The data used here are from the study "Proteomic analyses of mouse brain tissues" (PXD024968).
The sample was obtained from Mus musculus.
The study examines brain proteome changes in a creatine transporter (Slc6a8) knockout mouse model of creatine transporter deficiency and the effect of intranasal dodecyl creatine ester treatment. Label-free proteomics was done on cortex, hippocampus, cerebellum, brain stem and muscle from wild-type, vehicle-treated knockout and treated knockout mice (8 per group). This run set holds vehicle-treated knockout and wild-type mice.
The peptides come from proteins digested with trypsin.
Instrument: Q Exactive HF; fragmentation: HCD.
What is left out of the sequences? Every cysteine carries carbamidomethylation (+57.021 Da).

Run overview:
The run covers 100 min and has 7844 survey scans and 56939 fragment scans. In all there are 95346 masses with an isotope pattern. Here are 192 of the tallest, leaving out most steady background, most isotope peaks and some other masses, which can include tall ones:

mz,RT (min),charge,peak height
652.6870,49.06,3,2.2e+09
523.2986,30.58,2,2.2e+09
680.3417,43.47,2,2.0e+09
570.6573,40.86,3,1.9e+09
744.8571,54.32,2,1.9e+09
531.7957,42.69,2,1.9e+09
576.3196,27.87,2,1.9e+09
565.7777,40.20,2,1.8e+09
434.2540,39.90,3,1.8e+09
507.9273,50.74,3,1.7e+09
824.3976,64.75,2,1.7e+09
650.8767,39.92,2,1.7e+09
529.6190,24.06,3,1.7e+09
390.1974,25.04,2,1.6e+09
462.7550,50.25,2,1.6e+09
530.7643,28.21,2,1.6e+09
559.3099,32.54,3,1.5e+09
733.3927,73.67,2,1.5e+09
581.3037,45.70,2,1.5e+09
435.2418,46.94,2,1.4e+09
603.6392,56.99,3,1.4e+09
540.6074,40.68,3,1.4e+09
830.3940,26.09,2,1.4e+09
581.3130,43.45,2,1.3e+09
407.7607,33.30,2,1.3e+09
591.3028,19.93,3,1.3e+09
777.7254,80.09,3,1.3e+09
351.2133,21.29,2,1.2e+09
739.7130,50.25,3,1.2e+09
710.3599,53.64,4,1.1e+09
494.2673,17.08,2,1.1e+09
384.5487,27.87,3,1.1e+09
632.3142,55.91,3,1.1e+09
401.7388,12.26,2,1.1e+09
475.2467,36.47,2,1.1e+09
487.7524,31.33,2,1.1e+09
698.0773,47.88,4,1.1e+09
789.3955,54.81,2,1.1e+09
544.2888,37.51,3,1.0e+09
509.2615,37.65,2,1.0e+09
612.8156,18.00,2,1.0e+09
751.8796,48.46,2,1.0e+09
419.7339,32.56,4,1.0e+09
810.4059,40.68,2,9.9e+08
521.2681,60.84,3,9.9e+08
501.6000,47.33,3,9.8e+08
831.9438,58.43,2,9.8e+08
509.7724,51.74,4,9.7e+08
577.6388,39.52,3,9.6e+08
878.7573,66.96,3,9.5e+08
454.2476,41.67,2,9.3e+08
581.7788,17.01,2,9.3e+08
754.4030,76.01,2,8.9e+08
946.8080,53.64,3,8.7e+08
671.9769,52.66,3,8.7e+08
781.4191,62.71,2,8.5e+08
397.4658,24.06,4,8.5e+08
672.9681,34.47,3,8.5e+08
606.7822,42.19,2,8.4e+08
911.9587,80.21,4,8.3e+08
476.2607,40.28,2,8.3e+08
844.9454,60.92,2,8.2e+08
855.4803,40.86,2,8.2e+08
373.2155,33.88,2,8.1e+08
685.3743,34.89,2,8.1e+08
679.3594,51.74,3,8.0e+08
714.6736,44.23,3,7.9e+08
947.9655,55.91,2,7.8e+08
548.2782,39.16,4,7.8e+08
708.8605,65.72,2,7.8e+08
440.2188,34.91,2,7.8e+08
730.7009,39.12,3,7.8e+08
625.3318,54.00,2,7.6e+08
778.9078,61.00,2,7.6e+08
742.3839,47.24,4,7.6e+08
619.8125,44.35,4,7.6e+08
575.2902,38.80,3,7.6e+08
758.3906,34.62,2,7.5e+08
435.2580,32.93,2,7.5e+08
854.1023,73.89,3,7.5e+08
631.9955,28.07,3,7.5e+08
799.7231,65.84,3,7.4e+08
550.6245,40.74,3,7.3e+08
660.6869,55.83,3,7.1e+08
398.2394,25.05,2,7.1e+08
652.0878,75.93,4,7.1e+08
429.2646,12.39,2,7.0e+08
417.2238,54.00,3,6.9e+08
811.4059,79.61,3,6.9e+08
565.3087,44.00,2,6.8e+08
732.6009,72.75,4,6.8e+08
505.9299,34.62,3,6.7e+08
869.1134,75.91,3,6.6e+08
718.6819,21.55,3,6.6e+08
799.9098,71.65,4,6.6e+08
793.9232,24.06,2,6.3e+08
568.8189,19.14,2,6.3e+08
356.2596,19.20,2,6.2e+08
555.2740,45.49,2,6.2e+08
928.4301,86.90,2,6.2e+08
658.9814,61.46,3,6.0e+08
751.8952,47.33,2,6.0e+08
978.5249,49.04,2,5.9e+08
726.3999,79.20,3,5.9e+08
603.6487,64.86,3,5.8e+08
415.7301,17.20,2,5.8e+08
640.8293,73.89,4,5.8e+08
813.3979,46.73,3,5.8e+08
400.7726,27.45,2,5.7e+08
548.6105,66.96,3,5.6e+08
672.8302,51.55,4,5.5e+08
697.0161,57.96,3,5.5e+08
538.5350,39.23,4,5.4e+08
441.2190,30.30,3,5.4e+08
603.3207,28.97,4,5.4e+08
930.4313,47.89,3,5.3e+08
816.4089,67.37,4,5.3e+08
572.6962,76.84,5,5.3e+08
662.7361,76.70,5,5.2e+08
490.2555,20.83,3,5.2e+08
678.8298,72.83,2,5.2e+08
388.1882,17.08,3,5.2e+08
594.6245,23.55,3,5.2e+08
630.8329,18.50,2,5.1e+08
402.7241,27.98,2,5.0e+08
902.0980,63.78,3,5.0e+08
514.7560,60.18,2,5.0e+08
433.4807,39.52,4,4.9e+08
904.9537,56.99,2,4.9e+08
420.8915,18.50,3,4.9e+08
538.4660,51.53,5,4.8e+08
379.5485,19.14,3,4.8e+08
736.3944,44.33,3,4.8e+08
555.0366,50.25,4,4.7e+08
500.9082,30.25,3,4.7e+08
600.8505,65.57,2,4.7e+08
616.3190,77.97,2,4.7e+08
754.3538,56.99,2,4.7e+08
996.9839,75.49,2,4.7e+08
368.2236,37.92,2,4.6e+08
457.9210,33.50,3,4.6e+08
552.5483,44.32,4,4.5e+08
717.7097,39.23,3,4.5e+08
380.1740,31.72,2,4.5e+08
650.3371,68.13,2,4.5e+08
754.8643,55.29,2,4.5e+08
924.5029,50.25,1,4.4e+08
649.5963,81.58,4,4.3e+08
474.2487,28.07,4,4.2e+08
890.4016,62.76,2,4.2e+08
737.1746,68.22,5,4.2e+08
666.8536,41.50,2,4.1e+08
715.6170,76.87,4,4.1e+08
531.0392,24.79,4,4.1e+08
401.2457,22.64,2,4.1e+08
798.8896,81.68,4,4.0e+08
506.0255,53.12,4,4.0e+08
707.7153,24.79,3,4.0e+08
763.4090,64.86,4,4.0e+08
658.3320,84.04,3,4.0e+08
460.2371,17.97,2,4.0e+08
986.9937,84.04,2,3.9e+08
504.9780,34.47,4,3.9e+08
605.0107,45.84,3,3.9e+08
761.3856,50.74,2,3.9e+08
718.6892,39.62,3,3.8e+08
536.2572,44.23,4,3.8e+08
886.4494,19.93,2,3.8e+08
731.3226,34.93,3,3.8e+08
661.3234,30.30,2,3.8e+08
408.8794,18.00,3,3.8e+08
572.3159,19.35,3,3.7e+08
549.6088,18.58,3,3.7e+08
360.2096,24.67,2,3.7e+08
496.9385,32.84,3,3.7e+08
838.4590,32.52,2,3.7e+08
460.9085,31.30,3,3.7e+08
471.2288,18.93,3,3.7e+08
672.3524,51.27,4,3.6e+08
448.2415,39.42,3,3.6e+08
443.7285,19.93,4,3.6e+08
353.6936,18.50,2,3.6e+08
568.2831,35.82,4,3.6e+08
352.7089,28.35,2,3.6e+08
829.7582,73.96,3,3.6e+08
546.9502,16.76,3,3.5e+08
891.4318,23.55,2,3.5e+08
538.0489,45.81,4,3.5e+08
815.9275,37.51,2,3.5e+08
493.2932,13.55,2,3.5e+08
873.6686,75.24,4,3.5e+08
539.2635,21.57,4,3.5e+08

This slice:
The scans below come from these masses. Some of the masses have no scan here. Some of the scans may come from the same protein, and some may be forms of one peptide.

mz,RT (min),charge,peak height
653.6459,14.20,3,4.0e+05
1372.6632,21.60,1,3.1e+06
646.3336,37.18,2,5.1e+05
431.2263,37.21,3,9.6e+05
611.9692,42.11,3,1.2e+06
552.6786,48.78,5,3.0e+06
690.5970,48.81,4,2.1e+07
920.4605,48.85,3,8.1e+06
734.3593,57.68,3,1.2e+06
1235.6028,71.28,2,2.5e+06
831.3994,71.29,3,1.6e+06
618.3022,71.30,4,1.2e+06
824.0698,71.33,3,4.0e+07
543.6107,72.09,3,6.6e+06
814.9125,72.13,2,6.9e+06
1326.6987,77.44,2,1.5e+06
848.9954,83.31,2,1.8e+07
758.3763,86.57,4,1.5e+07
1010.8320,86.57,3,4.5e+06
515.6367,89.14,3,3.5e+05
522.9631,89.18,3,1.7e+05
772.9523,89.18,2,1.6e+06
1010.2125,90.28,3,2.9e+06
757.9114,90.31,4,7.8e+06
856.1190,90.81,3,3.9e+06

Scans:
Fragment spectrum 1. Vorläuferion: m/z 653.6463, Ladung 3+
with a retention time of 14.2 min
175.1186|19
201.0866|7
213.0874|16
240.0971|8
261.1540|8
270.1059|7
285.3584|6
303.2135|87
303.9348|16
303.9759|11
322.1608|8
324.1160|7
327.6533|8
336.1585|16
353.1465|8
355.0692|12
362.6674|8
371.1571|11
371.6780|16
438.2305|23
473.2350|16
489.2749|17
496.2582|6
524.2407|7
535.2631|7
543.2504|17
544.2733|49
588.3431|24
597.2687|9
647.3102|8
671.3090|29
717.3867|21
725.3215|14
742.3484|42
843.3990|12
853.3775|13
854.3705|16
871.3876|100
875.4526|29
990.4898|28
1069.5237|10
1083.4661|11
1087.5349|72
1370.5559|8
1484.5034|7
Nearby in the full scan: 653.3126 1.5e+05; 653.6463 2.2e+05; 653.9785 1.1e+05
Labelled peaks:
ion	m/z
y1	175.1186
y9-H2O^2+	535.2631
y9^2+	544.2733
prec-H2O^3+	647.3102
b6	671.3090
b8-H2O	853.3775
b8	871.3876
y8	990.4898
y9-H2O	1069.5237
y9	1087.5349
Possible peptides:
* MVEVDPEAPTEEEKAQR at M+1	favoured, 65%

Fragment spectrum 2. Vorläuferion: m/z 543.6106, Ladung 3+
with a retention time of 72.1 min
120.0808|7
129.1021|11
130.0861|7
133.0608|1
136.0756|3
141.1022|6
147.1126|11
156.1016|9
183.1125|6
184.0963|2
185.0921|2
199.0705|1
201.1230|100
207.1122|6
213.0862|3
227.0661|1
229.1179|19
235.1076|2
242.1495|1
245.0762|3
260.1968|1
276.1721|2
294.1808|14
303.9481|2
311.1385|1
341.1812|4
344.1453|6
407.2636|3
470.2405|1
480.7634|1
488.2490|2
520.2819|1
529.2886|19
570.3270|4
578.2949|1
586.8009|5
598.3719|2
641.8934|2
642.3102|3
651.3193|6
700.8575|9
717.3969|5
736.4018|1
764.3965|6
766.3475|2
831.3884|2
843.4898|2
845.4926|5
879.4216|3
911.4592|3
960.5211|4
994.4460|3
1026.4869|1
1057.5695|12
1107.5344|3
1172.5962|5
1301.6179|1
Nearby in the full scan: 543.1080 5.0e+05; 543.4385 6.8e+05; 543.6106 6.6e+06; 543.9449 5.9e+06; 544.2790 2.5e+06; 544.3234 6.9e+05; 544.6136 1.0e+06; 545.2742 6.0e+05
Labelled peaks:
ion	m/z
F immonium	120.0808
y1-H2O	129.1021
y1-NH3	130.0861
Y immonium	136.0756
y1	147.1126
int DP-CO	185.0921
a2	201.1230
int DP	213.0862
int ED-H2O	227.0661
b2	229.1179
int ED	245.0762
y2-H2O	276.1721
y2	294.1808
int FY	311.1385
int PDK	341.1812
int VED	344.1453
y3	407.2636
y7^2+	480.7634
int PDKF	488.2490
y8-H2O^2+	520.2819
y8^2+	529.2886
y4	570.3270
y9^2+	586.8009
y10^2+	651.3193
y11^2+	700.8575
y5	717.3969
int PDKFYI	764.3965
y6	845.4926
y7	960.5211
y8	1057.5695
y9	1172.5962
Possible peptides:
* DIVEDPDKFYIFK	secure, 99%

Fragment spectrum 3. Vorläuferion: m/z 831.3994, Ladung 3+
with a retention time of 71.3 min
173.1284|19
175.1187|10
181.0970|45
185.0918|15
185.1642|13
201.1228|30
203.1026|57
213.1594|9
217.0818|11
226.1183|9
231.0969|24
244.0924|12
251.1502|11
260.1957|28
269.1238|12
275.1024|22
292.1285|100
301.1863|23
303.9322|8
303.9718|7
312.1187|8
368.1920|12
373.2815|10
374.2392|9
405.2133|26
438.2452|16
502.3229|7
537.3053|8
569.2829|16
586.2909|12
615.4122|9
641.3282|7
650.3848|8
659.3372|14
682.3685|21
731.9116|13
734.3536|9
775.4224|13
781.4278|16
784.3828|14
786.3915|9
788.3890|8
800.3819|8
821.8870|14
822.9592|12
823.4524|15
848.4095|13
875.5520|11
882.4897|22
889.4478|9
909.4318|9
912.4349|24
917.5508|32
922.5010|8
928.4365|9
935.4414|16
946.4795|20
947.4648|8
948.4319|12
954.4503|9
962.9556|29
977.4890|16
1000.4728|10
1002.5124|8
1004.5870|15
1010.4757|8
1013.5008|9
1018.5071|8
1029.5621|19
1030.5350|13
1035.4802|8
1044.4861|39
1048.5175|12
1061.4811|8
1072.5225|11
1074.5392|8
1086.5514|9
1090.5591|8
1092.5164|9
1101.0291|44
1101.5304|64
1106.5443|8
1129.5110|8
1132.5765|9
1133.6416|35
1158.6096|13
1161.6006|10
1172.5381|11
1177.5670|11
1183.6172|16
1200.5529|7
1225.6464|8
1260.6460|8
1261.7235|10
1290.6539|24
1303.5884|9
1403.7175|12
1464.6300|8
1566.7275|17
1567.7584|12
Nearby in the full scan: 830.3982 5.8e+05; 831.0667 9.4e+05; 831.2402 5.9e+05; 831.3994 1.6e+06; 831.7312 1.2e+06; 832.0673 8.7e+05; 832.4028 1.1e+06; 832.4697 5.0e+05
Labelled peaks:
ion	m/z
b2-NH3	275.1024
b2	292.1285
y3	301.1863
b3	405.2133
y4	438.2452
y5	569.2829
y6	682.3685
y20^3+	734.3536
y7	781.4278
y15^2+	848.4095
y8	882.4897
y17^2+	912.4349
y18-NH3^2+	954.4503
y18^2+	962.9556
y9	1029.5621
y19-H2O^2+	1035.4802
y19^2+	1044.4861
y20-NH3^2+	1092.5164
y20^2+	1101.0291
y20^2+ isotope	1101.5304
Possible peptides:
* YQLYTGAEPTTSEFTVLMHGPK, carrying a sodium ion in place of a proton (+21.982 Da) at an undetermined site	probable, 90%

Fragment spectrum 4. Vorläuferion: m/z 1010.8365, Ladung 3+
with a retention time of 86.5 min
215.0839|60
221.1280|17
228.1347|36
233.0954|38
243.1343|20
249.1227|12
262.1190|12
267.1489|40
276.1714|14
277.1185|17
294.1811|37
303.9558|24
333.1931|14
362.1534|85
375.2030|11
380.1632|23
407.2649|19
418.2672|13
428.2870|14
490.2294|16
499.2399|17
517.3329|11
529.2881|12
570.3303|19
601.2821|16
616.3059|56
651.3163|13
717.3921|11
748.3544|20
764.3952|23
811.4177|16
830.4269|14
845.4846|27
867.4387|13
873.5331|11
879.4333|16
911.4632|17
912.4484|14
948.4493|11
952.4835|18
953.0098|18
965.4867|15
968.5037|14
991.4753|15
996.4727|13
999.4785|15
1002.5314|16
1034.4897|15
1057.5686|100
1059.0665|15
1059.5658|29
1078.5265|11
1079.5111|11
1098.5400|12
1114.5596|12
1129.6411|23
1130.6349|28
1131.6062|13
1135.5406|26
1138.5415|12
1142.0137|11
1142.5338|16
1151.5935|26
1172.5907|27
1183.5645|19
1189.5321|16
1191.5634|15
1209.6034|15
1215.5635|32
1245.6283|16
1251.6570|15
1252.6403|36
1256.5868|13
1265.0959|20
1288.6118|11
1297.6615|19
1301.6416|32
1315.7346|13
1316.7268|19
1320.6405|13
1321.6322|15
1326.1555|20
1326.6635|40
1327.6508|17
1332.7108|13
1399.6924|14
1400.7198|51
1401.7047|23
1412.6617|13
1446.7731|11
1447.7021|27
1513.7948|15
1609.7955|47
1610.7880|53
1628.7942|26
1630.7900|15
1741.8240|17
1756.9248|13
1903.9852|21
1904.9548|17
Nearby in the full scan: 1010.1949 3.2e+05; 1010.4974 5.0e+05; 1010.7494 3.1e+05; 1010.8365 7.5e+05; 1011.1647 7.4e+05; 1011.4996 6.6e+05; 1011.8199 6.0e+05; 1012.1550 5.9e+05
Against scan 2, this peptide measures about 1401.68 Da heavier. Shared peaks include scan 2's y3, y4, y5, y6, y8, y8^2+, y9 and y10^2+. Moved by the same mass: scan 2's b2 to 1630.7900 (b14 here).
Labelled peaks:
ion	m/z
b2-H2O	215.0839
b2	233.0954
y2-H2O	276.1714
y2	294.1811
b3-H2O	362.1534
b3	380.1632
y3	407.2649
y8^2+	529.2881
y4	570.3303
y10^2+	651.3163
y5	717.3921
int PDKFYI	764.3952
y6	845.4846
y15^2+	952.4835
y8	1057.5686
y18-NH3^2+	1114.5596
y19^2+	1151.5935
y9	1172.5907
y21^2+	1252.6403
b11-H2O	1256.5868
y10	1301.6416
y22^2+	1326.1555
y22^2+ isotope	1326.6635
y23^2+	1399.6924
y11	1400.7198
y12	1513.7948
y13-H2O	1610.7880
y13	1628.7942
b14	1630.7900
y14	1756.9248
y15	1903.9852
Possible peptides:
* MTFFSDGELVFKDIVEDPDKFYIFK	secure, 99%

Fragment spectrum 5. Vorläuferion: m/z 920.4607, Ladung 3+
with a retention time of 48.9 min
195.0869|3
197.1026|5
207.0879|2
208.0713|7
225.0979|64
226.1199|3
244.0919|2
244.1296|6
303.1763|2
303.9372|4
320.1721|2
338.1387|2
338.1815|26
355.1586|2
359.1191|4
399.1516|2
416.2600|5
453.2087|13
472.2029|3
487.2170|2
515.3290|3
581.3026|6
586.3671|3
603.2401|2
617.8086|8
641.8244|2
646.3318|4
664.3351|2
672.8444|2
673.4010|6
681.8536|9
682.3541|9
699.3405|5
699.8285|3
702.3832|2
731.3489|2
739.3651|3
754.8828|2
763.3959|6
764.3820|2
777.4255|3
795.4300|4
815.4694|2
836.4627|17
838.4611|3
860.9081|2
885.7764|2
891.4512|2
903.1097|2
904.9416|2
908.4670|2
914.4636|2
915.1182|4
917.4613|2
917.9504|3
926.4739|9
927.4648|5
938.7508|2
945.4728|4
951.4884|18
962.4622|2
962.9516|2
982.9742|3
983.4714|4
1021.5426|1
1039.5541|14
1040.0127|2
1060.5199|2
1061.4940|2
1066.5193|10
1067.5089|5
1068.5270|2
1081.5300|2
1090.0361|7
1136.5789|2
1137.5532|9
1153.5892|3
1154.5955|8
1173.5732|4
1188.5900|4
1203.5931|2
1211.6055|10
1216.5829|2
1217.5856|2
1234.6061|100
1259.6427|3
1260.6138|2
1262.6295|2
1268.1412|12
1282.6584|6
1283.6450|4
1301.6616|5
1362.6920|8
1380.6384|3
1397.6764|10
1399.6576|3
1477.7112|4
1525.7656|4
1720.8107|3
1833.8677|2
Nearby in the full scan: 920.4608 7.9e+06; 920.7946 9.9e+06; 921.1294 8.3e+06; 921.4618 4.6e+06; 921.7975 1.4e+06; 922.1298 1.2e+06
Labelled peaks:
ion	m/z
a2	197.1026
b2-H2O	207.0879
b2	225.0979
int NE	244.0919
int DK	244.1296
y2	303.1763
b3-H2O	320.1721
b3	338.1815
int NED	359.1191
int PADD	399.1516
y3	416.2600
b4	453.2087
int LNED	472.2029
int NEDK	487.2170
y4	515.3290
b5	581.3026
y5	586.3671
y11^2+	617.8086
b11^2+	641.8244
b6-H2O	664.3351
y12-H2O^2+	672.8444
y6	673.4010
y12^2+	681.8536
b6	682.3541
b12^2+	699.3405
y13^2+	739.3651
b13-NH3^2+	754.8828
b13^2+	763.3959
b7-H2O	777.4255
b7	795.4300
y7	836.4627
y15^2+	860.9081
y23^3+	891.4512
b16^2+	904.9416
b8-H2O	908.4670
prec-H2O^3+	914.4636
y16^2+	917.4613
b8	926.4739
y8	951.4884
b17^2+	962.4622
y17^2+	982.9742
y17^2+ isotope	983.4714
b9-H2O	1021.5426
b9	1039.5541
y9	1066.5193
y19-NH3^2+	1081.5300
y19^2+	1090.0361
b10-NH3	1136.5789
y10	1137.5532
b10	1153.5892
y21^2+	1211.6055
y11-H2O	1216.5829
y11-NH3	1217.5856
y11	1234.6061
y22-NH3^2+	1259.6427
y22^2+	1268.1412
b11	1282.6584
y12	1362.6920
b12-NH3	1380.6384
b12	1397.6764
y13	1477.7112
b13	1525.7656
y15	1720.8107
Possible peptides:
* SHIDKTLMLNEDKPADDYSAVLQR	secure, 99%

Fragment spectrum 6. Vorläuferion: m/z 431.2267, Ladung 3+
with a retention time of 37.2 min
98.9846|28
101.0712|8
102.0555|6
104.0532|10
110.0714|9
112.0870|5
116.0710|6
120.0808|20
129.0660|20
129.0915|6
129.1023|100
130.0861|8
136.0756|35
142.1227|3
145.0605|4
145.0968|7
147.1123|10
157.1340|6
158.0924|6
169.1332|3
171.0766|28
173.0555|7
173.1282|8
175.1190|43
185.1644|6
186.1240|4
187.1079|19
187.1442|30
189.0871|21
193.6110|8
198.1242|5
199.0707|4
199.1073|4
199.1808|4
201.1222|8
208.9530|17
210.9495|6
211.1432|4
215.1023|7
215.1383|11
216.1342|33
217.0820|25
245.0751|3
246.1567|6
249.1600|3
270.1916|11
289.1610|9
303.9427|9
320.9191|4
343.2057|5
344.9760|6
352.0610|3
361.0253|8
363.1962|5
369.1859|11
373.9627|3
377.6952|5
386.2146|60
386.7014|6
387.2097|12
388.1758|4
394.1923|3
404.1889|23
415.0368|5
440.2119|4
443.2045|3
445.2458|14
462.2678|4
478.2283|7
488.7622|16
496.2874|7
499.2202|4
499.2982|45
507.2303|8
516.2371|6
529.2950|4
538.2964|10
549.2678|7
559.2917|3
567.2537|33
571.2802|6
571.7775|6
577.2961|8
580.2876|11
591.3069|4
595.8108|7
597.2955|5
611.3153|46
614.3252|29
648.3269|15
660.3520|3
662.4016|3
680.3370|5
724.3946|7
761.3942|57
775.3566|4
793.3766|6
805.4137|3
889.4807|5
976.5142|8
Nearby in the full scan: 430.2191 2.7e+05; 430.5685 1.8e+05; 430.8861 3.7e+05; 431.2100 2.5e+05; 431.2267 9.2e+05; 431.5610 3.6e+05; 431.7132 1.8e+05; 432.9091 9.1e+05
Labelled peaks:
ion	m/z
R-NH3 immonium	112.0870
F immonium	120.0808
y1-NH3	158.0924
y1	175.1190
a2	189.0871
y3^2+	193.6110
b2-H2O	199.0707
b2	217.0820
y2	289.1610
y3-NH3	369.1859
y3	386.2146
int DLPN	440.2119
y7^2+	445.2458
int VSKF	462.2678
int SKFD	478.2283
y8^2+	488.7622
y4	499.2982
y9-H2O^2+	529.2950
y9^2+	538.2964
y10^2+	595.8108
y5-NH3	597.2955
y5	614.3252
y6	761.3942
b7-H2O	775.3566
b7	793.3766
y7	889.4807
y8	976.5142
Possible peptides:
* TN(deam)VSKFDLPNR	secure, 99%

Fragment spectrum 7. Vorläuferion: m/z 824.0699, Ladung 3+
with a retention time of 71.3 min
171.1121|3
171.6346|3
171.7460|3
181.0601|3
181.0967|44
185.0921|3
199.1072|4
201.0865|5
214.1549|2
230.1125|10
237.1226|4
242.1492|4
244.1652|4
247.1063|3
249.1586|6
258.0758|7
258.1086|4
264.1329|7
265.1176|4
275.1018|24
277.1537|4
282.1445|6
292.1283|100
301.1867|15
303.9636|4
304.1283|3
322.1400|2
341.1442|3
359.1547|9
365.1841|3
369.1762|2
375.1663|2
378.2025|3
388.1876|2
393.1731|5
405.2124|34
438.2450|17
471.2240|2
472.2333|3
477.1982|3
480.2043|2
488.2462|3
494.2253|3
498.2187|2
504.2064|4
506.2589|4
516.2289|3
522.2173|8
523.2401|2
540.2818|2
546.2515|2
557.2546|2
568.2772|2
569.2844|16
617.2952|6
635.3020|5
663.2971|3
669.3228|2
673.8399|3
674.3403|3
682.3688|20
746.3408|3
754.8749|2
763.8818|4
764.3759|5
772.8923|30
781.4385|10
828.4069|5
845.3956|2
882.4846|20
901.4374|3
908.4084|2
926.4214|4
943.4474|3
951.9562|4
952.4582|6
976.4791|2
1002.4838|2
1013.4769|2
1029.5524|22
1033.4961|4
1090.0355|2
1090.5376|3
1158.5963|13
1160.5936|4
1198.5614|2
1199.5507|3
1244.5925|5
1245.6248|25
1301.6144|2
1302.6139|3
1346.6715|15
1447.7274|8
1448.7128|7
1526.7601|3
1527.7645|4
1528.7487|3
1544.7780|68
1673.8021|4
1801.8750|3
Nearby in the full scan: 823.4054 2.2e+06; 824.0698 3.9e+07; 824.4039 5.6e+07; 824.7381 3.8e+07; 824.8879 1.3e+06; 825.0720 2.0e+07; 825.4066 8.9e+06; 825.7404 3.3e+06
Relative to scan 3, the neutral mass is about 21.99 Da lighter. Recurring here: that scan's b3, y3, y4, y5, y6, y7, y8 and y9. Shifted by that mass, divided by the ion's charge: that scan's y17^2+ to 901.4374, y18^2+ to 951.9562, y19^2+ to 1033.4961, y20^2+ to 1090.0355.
Labelled peaks:
ion	m/z
int PT-CO	171.1121
int PT-H2O	181.0967
int PT	199.1072
int AE	201.0865
int QL-CO	214.1549
int TGA	230.1125
int YT-CO	237.1226
int QL	242.1492
y2	244.1652
int YT-H2O	247.1063
int LY-CO	249.1586
int GAE	258.1086
a2	264.1329
int YT	265.1176
b2-NH3	275.1018
int LY	277.1537
b2	292.1283
y3	301.1867
int YTG-H2O	304.1283
int YTG	322.1400
int TGAE	359.1547
int LYT	378.2025
b3-NH3	388.1876
int YTGA	393.1731
b3	405.2124
y4	438.2450
int QLYT	506.2589
int PTTSE	516.2289
a4	540.2818
b4	568.2772
y5	569.2844
int PTTSEF	663.2971
b5	669.3228
y12^2+	673.8399
y12^2+ isotope	674.3403
y6	682.3688
y14-H2O^2+	763.8818
y14-NH3^2+	764.3759
y14^2+	772.8923
y7	781.4385
y15-H2O^2+	828.4069
y8	882.4846
y17^2+	901.4374
b8-H2O	908.4084
b8	926.4214
y18-NH3^2+	943.4474
y18^2+	951.9562
y18^2+ isotope	952.4582
y9	1029.5524
y19^2+	1033.4961
y20^2+	1090.0355
y20^2+ isotope	1090.5376
y10	1158.5963
y11	1245.6248
y12	1346.6715
y13	1447.7274
y14-H2O	1526.7601
y14-H2O isotope	1527.7645
y14	1544.7780
y15	1673.8021
y17	1801.8750
Possible peptides:
* YQLYTGAEPTTSEFTVLMHGPK	secure, 99%

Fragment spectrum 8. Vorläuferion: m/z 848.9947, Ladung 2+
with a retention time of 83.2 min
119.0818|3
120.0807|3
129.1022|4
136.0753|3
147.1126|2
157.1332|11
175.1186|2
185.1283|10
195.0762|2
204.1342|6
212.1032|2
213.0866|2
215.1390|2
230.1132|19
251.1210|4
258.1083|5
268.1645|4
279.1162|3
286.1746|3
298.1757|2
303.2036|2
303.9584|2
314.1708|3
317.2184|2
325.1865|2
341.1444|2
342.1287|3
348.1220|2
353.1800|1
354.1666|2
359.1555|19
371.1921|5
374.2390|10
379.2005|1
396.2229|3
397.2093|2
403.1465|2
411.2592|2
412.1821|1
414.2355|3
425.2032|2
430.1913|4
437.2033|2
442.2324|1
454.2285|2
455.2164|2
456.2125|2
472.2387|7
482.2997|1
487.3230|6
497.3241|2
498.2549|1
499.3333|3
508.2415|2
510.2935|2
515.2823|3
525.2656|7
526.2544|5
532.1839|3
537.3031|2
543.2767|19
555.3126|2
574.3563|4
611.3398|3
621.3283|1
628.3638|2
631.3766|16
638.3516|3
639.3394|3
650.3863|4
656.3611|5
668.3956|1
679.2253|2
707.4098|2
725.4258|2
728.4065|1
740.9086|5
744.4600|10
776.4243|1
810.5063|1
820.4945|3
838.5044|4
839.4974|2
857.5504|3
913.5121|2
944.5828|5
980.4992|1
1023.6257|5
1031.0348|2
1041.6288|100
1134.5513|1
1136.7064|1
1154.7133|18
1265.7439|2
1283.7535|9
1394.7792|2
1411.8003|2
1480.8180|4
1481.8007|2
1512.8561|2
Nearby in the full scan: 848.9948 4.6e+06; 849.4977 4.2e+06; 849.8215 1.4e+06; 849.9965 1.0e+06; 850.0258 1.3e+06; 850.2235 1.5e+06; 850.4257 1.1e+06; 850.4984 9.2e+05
Labelled peaks:
ion	m/z
y1-H2O	129.1022
y1	147.1126
a2	157.1332
b2	185.1283
y2	204.1342
int TQ-H2O	212.1032
int IT	215.1390
int TQ	230.1132
int QE	258.1083
b3-H2O	268.1645
b3	286.1746
int LPS	298.1757
y3	317.2184
int TQE-H2O	341.1444
int QEL-H2O	353.1800
int TQE	359.1555
int QEL	371.1921
y4	374.2390
b4-H2O	396.2229
b4-NH3	397.2093
int LPSL	411.2592
b4	414.2355
int ITQE	472.2387
y5	487.3230
a5	515.2823
b5-H2O	525.2656
b5-NH3	526.2544
b5	543.2767
int PSLLGS	555.3126
y6	574.3563
a6	628.3638
y7	631.3766
b6-H2O	638.3516
b6-NH3	639.3394
b6	656.3611
y8	744.4600
y9	857.5504
y10	944.5828
y11-H2O	1023.6257
y11	1041.6288
y12-H2O	1136.7064
y12	1154.7133
y13-H2O	1265.7439
y13	1283.7535
y14-NH3	1394.7792
y15	1512.8561
Possible peptides:
* AITQELPSLLGSIGLGK	secure, 99%

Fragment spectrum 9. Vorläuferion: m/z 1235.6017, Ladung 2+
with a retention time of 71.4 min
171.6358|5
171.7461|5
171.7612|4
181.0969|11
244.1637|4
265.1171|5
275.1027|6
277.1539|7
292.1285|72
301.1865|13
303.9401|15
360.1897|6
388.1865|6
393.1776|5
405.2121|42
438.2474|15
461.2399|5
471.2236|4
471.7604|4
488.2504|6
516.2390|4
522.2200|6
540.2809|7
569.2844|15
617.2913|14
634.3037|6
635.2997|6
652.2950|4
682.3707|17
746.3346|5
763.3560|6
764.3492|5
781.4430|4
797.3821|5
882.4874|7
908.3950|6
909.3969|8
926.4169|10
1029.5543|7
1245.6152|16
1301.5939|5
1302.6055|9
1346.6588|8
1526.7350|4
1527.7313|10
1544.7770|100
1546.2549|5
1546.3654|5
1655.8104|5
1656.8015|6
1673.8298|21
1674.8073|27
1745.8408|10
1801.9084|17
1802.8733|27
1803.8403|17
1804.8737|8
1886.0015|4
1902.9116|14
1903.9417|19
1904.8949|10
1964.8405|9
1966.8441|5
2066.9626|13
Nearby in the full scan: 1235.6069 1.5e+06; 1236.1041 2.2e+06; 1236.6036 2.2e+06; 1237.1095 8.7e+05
Same neutral mass as scan 7, in a different charge state and at about the same time. Recurring here: that scan's y7, y8, y9, y11, y12, y14, y15 and y17.
Labelled peaks:
ion	m/z
y2	244.1637
int YT	265.1171
b2-NH3	275.1027
int LY	277.1539
b2	292.1285
y3	301.1865
b3-NH3	388.1865
int YTGA	393.1776
b3	405.2121
y4	438.2474
y5	569.2844
b5-NH3	652.2950
y6	682.3707
y7	781.4430
b7	797.3821
y8	882.4874
b8-NH3	909.3969
b8	926.4169
y9	1029.5543
y11	1245.6152
y12	1346.6588
y14-NH3	1527.7313
y14	1544.7770
y15-H2O	1655.8104
y15-NH3	1656.8015
y15	1673.8298
y17	1801.9084
y18	1902.9116
Possible peptides:
* YQLYTGAEPTTSEFTVLMHGPK	secure, 99%

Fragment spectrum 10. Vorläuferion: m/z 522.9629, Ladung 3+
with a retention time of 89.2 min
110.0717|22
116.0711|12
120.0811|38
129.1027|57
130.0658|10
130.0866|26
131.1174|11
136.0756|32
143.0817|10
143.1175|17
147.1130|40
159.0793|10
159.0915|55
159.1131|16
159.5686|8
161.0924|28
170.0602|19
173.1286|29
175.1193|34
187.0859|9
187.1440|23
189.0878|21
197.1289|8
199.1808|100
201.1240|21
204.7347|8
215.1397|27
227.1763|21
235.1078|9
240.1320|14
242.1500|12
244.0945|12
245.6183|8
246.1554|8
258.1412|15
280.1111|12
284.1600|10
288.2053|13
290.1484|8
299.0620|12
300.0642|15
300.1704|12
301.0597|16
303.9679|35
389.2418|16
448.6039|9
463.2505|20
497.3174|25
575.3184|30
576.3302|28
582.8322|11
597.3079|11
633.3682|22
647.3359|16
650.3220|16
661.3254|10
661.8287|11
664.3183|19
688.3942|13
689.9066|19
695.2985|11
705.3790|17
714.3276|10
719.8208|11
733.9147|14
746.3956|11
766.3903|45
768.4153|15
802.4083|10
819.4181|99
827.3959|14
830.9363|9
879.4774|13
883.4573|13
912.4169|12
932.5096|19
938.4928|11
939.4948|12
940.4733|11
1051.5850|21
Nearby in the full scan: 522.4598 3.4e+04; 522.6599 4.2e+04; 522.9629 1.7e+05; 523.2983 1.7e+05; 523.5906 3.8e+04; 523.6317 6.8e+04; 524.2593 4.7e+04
Labelled peaks:
ion	m/z
y1-H2O	129.1027
y2-NH3^2+	130.0658
y1-NH3	130.0866
y1	147.1130
W immonium	159.0915
a2	161.0924
b2	189.0878
y2-H2O	258.1412
b3-H2O	284.1600
y3	389.2418
y4	575.3184
y9^2+	582.8322
y10^2+	633.3682
y5	688.3942
y11^2+	689.9066
b7	766.3903
b8	879.4774
y7	938.4928
y7 isotope	939.4948
y8	1051.5850
Possible peptides:
* TSLTLLDLIWLEK and a sodium ion in place of a proton (+21.982 Da), position not fixed by the fragments	probable, 90%

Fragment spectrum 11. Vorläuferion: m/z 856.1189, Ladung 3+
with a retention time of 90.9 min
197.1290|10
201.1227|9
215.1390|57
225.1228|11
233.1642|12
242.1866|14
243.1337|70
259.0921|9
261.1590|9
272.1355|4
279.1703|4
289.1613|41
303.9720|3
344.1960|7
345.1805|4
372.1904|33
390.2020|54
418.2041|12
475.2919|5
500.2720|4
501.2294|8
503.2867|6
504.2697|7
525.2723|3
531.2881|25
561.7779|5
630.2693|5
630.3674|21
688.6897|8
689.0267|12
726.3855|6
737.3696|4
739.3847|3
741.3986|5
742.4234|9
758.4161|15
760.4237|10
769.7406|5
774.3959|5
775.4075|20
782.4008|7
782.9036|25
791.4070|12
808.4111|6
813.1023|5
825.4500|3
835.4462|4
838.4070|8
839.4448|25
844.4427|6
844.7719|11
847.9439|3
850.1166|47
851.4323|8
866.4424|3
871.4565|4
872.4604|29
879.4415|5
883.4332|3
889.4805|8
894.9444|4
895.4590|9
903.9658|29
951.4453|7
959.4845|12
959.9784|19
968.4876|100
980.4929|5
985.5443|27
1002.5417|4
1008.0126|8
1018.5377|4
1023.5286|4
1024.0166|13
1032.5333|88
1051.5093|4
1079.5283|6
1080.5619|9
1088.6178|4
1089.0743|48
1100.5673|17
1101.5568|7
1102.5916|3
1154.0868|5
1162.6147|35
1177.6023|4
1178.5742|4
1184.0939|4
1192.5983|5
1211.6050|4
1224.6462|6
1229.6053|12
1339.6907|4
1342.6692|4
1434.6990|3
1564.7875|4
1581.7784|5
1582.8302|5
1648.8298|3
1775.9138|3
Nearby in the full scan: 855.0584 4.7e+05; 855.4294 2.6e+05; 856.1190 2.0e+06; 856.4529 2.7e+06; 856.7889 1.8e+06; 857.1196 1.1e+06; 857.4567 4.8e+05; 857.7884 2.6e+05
Labelled peaks: no assignments
Possible peptides: no reliable match

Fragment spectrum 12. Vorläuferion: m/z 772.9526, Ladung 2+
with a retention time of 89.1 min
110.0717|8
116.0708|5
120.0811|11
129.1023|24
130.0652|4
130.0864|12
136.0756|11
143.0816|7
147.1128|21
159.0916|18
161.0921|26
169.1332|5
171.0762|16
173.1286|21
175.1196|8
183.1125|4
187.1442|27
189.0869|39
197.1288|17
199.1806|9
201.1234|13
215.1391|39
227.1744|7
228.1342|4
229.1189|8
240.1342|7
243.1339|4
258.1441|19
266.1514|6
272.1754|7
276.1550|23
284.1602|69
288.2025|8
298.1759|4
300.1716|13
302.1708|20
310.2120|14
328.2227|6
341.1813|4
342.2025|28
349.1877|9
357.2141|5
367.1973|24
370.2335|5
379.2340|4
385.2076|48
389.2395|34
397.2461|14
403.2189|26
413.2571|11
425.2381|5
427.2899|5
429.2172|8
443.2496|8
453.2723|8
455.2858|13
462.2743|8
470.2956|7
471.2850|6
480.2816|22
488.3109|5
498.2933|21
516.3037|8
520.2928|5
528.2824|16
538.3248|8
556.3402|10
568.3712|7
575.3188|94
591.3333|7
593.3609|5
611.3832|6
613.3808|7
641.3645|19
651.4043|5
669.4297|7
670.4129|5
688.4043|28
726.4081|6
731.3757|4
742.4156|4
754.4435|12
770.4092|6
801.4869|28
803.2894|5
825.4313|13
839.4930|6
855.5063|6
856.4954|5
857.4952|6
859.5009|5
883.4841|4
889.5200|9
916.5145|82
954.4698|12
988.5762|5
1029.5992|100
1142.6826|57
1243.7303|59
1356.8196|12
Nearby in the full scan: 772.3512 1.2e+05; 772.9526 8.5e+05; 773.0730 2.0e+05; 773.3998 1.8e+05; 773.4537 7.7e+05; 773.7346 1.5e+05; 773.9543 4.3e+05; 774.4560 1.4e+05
Against scan 10, the neutral mass is about 21.98 Da lighter. Shared peaks include that scan's b2, y1, y3, y4 and y5. Shifted by that mass: that scan's b8 to 857.4952, y7 to 916.5145, y8 to 1029.5992.
Labelled peaks:
ion	m/z
y1-H2O	129.1023
y1-NH3	130.0864
y1	147.1128
W immonium	159.0916
a2	161.0921
b2-H2O	171.0762
int SL-CO	173.1286
int SL-H2O	183.1125
int LT-CO	187.1442
b2	189.0869
int LT-H2O	197.1288
int LL-CO	199.1806
int SL	201.1234
int LT	215.1391
int LL	227.1744
int LD	229.1189
int LE	243.1339
y2-H2O	258.1441
int IW-CO	272.1754
y2	276.1550
b3-H2O	284.1602
int IW	300.1716
b3	302.1708
int LTL-H2O	310.2120
int LTL	328.2227
int LLD	342.2025
b4-H2O	385.2076
y3	389.2395
b4	403.2189
int LIW	413.2571
int TLLD	443.2496
int LLDL	455.2858
a5	488.3109
b5-H2O	498.2933
b5	516.3037
int DLIW	528.2824
y4	575.3188
y5	688.4043
b7-H2O	726.4081
y6	801.4869
b8-H2O	839.4930
b8	857.4952
y7	916.5145
y8	1029.5992
y9	1142.6826
y10	1243.7303
y11	1356.8196
Possible peptides:
* TSLTLLDLIWLEK	secure, 99%

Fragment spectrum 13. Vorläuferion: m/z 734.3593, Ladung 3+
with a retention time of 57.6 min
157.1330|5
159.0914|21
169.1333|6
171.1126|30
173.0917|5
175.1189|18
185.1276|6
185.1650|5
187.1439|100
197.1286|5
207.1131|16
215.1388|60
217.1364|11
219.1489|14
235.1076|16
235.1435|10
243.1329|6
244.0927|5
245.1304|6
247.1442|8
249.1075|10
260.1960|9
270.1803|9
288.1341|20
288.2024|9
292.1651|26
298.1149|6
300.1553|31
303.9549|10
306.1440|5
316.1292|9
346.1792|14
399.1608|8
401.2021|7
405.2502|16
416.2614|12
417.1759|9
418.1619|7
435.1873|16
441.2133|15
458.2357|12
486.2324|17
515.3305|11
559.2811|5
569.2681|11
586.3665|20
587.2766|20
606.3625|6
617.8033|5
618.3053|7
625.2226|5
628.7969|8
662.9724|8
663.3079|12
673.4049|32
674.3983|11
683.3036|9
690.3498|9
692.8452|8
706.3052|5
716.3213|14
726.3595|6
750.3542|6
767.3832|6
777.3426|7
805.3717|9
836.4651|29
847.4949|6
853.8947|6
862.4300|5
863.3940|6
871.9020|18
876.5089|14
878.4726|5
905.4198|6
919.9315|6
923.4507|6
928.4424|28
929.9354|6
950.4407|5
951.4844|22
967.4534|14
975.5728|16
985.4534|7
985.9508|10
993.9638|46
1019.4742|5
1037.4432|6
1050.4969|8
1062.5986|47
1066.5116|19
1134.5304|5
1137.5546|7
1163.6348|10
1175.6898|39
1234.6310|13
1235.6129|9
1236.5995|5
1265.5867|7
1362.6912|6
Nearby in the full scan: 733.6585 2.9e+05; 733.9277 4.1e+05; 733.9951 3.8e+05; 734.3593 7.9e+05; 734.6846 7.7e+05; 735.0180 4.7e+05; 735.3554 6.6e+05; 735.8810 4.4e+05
Compared with scan 5, this peptide measures about 558.30 Da lighter. Shared peaks include scan 5's y5, y6, y7, y8, y9, y10, y11^2+ and y12. Shifted by that mass, divided by the ion's charge: scan 5's b13 to 967.4534 (b8 here), b17^2+ to 683.3036 (b12^2+ here).
Labelled peaks:
ion	m/z
y1	175.1189
a2	187.1439
b2-H2O	197.1286
b2	215.1388
b3	346.1792
y3	416.2614
y4	515.3305
y5	586.3665
y11^2+	617.8033
y11^2+ isotope	618.3053
y6	673.4049
b12^2+	683.3036
y13^2+	750.3542
y7	836.4651
y15-NH3^2+	863.3940
y15^2+	871.9020
y16-NH3^2+	919.9315
y16^2+	928.4424
y8	951.4844
b8	967.4534
y17-NH3^2+	985.4534
y17-NH3^2+ isotope	985.9508
y17^2+	993.9638
y18^2+	1050.4969
y9	1066.5116
y10	1137.5546
y12	1362.6912
Possible peptides:
* TLMLNEDKPADDYSAVLQR plus a sodium ion in place of a proton (+21.982 Da), site not determined	probable, 90%

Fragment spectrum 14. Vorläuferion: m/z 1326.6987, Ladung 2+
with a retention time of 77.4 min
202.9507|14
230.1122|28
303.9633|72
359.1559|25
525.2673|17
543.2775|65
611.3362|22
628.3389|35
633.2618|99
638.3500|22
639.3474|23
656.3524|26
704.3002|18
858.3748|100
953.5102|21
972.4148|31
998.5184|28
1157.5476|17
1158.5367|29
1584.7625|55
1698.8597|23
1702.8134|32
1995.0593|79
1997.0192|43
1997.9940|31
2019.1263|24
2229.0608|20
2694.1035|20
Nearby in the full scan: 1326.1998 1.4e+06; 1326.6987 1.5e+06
Labelled peaks:
ion	m/z
int TQ	230.1122
int TQE	359.1559
b5-H2O	525.2673
b5	543.2775
y5	633.2618
b6-H2O	638.3500
b6-NH3	639.3474
b6	656.3524
y6	704.3002
y8	858.3748
y9	972.4148
y11	1157.5476
y16	1584.7625
y20	1995.0593
Possible peptides:
* AITQELPSLLGSIGLGKNPGAPNCDK at M+2	probable, 90%

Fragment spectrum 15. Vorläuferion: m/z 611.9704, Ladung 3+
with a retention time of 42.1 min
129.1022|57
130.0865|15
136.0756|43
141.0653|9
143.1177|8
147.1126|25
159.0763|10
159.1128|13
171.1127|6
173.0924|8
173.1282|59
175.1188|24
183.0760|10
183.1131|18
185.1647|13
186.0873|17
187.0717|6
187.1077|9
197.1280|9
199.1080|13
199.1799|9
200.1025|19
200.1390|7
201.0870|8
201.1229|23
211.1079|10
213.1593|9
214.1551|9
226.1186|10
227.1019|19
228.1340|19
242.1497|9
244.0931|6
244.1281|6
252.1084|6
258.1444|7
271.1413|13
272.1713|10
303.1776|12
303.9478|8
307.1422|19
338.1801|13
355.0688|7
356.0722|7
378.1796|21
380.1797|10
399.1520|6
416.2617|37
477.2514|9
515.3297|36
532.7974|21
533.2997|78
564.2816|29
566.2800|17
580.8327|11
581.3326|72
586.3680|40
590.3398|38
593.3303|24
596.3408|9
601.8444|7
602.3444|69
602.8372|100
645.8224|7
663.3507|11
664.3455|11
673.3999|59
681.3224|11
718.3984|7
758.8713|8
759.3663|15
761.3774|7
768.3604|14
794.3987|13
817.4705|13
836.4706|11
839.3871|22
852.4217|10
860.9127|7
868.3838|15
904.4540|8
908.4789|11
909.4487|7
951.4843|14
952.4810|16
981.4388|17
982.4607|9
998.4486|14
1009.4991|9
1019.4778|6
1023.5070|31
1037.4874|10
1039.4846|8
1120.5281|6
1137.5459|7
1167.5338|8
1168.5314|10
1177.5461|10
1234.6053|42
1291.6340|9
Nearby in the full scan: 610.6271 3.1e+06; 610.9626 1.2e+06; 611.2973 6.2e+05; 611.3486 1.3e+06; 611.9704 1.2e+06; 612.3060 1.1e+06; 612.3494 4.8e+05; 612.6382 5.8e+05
Compared with scan 5, this peptide measures about 925.47 Da lighter. Shared peaks include that scan's y4, y5, y6, y7, y8, y10, y11 and y15^2+.
Labelled peaks:
ion	m/z
Y immonium	136.0756
y1	175.1188
a2	200.1390
b2-NH3	211.1079
b2	228.1340
int SAV	258.1444
y2	303.1776
int PADD	399.1520
y3	416.2617
y4	515.3297
y5	586.3680
y6	673.3999
y7	836.4706
y15^2+	860.9127
y8	951.4843
y8 isotope	952.4810
b9	998.4486
y10-NH3	1120.5281
y10	1137.5459
y11	1234.6053
Possible peptides:
* LNEDKPADDYSAVLQR	secure, 99%

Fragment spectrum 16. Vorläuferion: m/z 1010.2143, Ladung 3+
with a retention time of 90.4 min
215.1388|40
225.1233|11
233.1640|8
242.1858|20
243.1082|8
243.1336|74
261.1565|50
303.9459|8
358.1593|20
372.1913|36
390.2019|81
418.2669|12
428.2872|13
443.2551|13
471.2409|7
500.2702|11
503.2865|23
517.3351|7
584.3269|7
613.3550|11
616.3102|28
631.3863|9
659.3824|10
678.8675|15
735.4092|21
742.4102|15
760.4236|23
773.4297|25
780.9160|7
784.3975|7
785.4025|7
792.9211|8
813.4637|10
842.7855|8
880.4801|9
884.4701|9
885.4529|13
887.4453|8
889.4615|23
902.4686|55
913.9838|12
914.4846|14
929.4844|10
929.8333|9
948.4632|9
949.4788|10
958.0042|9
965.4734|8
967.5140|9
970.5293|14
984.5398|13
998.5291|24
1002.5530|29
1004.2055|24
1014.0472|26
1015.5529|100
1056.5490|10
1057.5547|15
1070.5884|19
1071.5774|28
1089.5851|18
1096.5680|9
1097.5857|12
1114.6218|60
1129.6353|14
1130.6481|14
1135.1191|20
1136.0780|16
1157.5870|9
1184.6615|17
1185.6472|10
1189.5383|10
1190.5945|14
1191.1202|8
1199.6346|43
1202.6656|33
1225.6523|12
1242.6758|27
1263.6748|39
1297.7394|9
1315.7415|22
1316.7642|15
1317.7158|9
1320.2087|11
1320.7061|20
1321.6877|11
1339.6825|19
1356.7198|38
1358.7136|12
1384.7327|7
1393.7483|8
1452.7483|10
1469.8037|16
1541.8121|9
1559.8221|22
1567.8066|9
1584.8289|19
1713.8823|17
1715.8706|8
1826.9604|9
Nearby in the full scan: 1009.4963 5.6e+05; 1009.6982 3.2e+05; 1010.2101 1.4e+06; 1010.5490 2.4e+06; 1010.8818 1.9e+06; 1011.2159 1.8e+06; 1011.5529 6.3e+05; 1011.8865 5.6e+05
Labelled peaks:
ion	m/z
a2	215.1388
b2-H2O	225.1233
int LK	242.1858
int NQ	243.1082
b2	243.1336
y2	261.1565
int LED	358.1593
b3-H2O	372.1913
b3	390.2019
int LKEE	500.2702
b4	503.2865
b5	631.3863
y5	659.3824
y11^2+	678.8675
y12^2+	735.4092
b6-H2O	742.4102
b6	760.4236
y6	773.4297
y13-NH3^2+	784.3975
y13^2+	792.9211
y22^3+	880.4801
y7-H2O	884.4701
y7-NH3	885.4529
b7	889.4615
y7	902.4686
y15^2+	913.9838
y15^2+ isotope	914.4846
b16-NH3^2+	949.4788
b16^2+	958.0042
y16^2+	970.5293
b8-H2O	984.5398
y8-NH3	998.5291
b8	1002.5530
prec-H2O^3+	1004.2055
y17^2+	1014.0472
y8	1015.5529
y18^2+	1070.5884
b9-H2O	1071.5774
b9	1089.5851
y9-NH3	1097.5857
y9	1114.6218
y19^2+	1135.1191
b10-H2O	1184.6615
y20-NH3^2+	1191.1202
y20^2+	1199.6346
b10	1202.6656
y10-NH3	1225.6523
y10	1242.6758
b21^2+	1263.6748
b11-H2O	1297.7394
b11	1315.7415
b22^2+	1320.2087
b22^2+ isotope	1320.7061
y11-NH3	1339.6825
y11	1356.7198
b23^2+	1384.7327
y23^2+	1393.7483
y12	1469.8037
b13-H2O	1541.8121
b13	1559.8221
y13-NH3	1567.8066
y13	1584.8289
y14	1713.8823
y15	1826.9604
Possible peptides:
* ELFLKEEISLLEDLNQVIENRLENK	secure, 99%

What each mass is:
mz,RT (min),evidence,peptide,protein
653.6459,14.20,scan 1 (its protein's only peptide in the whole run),MVEVDPEAPTEEEKAQR at M+1 (uncertain),"Itpkb, if the peptide is right (rests on one peptide)"
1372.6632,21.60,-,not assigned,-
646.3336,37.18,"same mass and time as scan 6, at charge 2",TN(deam)VSKFDLPNR,Srl
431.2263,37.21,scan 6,TN(deam)VSKFDLPNR,Srl
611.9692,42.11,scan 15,LNEDKPADDYSAVLQR,Srl
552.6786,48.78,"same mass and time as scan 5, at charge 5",SHIDKTLMLNEDKPADDYSAVLQR,Srl
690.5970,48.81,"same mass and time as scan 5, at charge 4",SHIDKTLMLNEDKPADDYSAVLQR,Srl
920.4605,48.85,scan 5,SHIDKTLMLNEDKPADDYSAVLQR,Srl
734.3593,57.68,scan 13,"TLMLNEDKPADDYSAVLQR plus a sodium ion in place of a proton (+21.982 Da), site not determined",Srl
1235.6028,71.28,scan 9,YQLYTGAEPTTSEFTVLMHGPK,Srl
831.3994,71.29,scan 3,YQLYTGAEPTTSEFTVLMHGPK + a sodium ion in place of a proton (+21.982 Da) (site open),Srl
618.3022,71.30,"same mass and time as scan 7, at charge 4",YQLYTGAEPTTSEFTVLMHGPK,Srl
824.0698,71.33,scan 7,YQLYTGAEPTTSEFTVLMHGPK,Srl
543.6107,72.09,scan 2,DIVEDPDKFYIFK,Srl
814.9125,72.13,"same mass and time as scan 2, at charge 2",DIVEDPDKFYIFK,Srl
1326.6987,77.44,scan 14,AITQELPSLLGSIGLGKNPGAPNCDK at M+2,Srl
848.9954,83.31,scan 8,AITQELPSLLGSIGLGK,Srl
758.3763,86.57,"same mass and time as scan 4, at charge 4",MTFFSDGELVFKDIVEDPDKFYIFK,Srl
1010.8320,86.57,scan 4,MTFFSDGELVFKDIVEDPDKFYIFK,Srl
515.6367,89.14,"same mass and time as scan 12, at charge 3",TSLTLLDLIWLEK,Mtnd5
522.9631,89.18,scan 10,"TSLTLLDLIWLEK, carrying a sodium ion in place of a proton (+21.982 Da) at an undetermined site",Mtnd5
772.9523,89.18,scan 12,TSLTLLDLIWLEK,Mtnd5
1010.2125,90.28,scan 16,ELFLKEEISLLEDLNQVIENRLENK,Srl
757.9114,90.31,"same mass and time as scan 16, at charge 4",ELFLKEEISLLEDLNQVIENRLENK,Srl
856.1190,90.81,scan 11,not assigned,-

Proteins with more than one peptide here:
- Scans 2, 3, 4, 5, 6, 7, 8, 9, 13, 14, 15 and 16: 10 peptides of Sarcalumenin (Srl, Q7TQ48). These scans cover residues 35-58, 120-141, 304-328, 357-381, 387-397 and 433-458 of its 472 residues.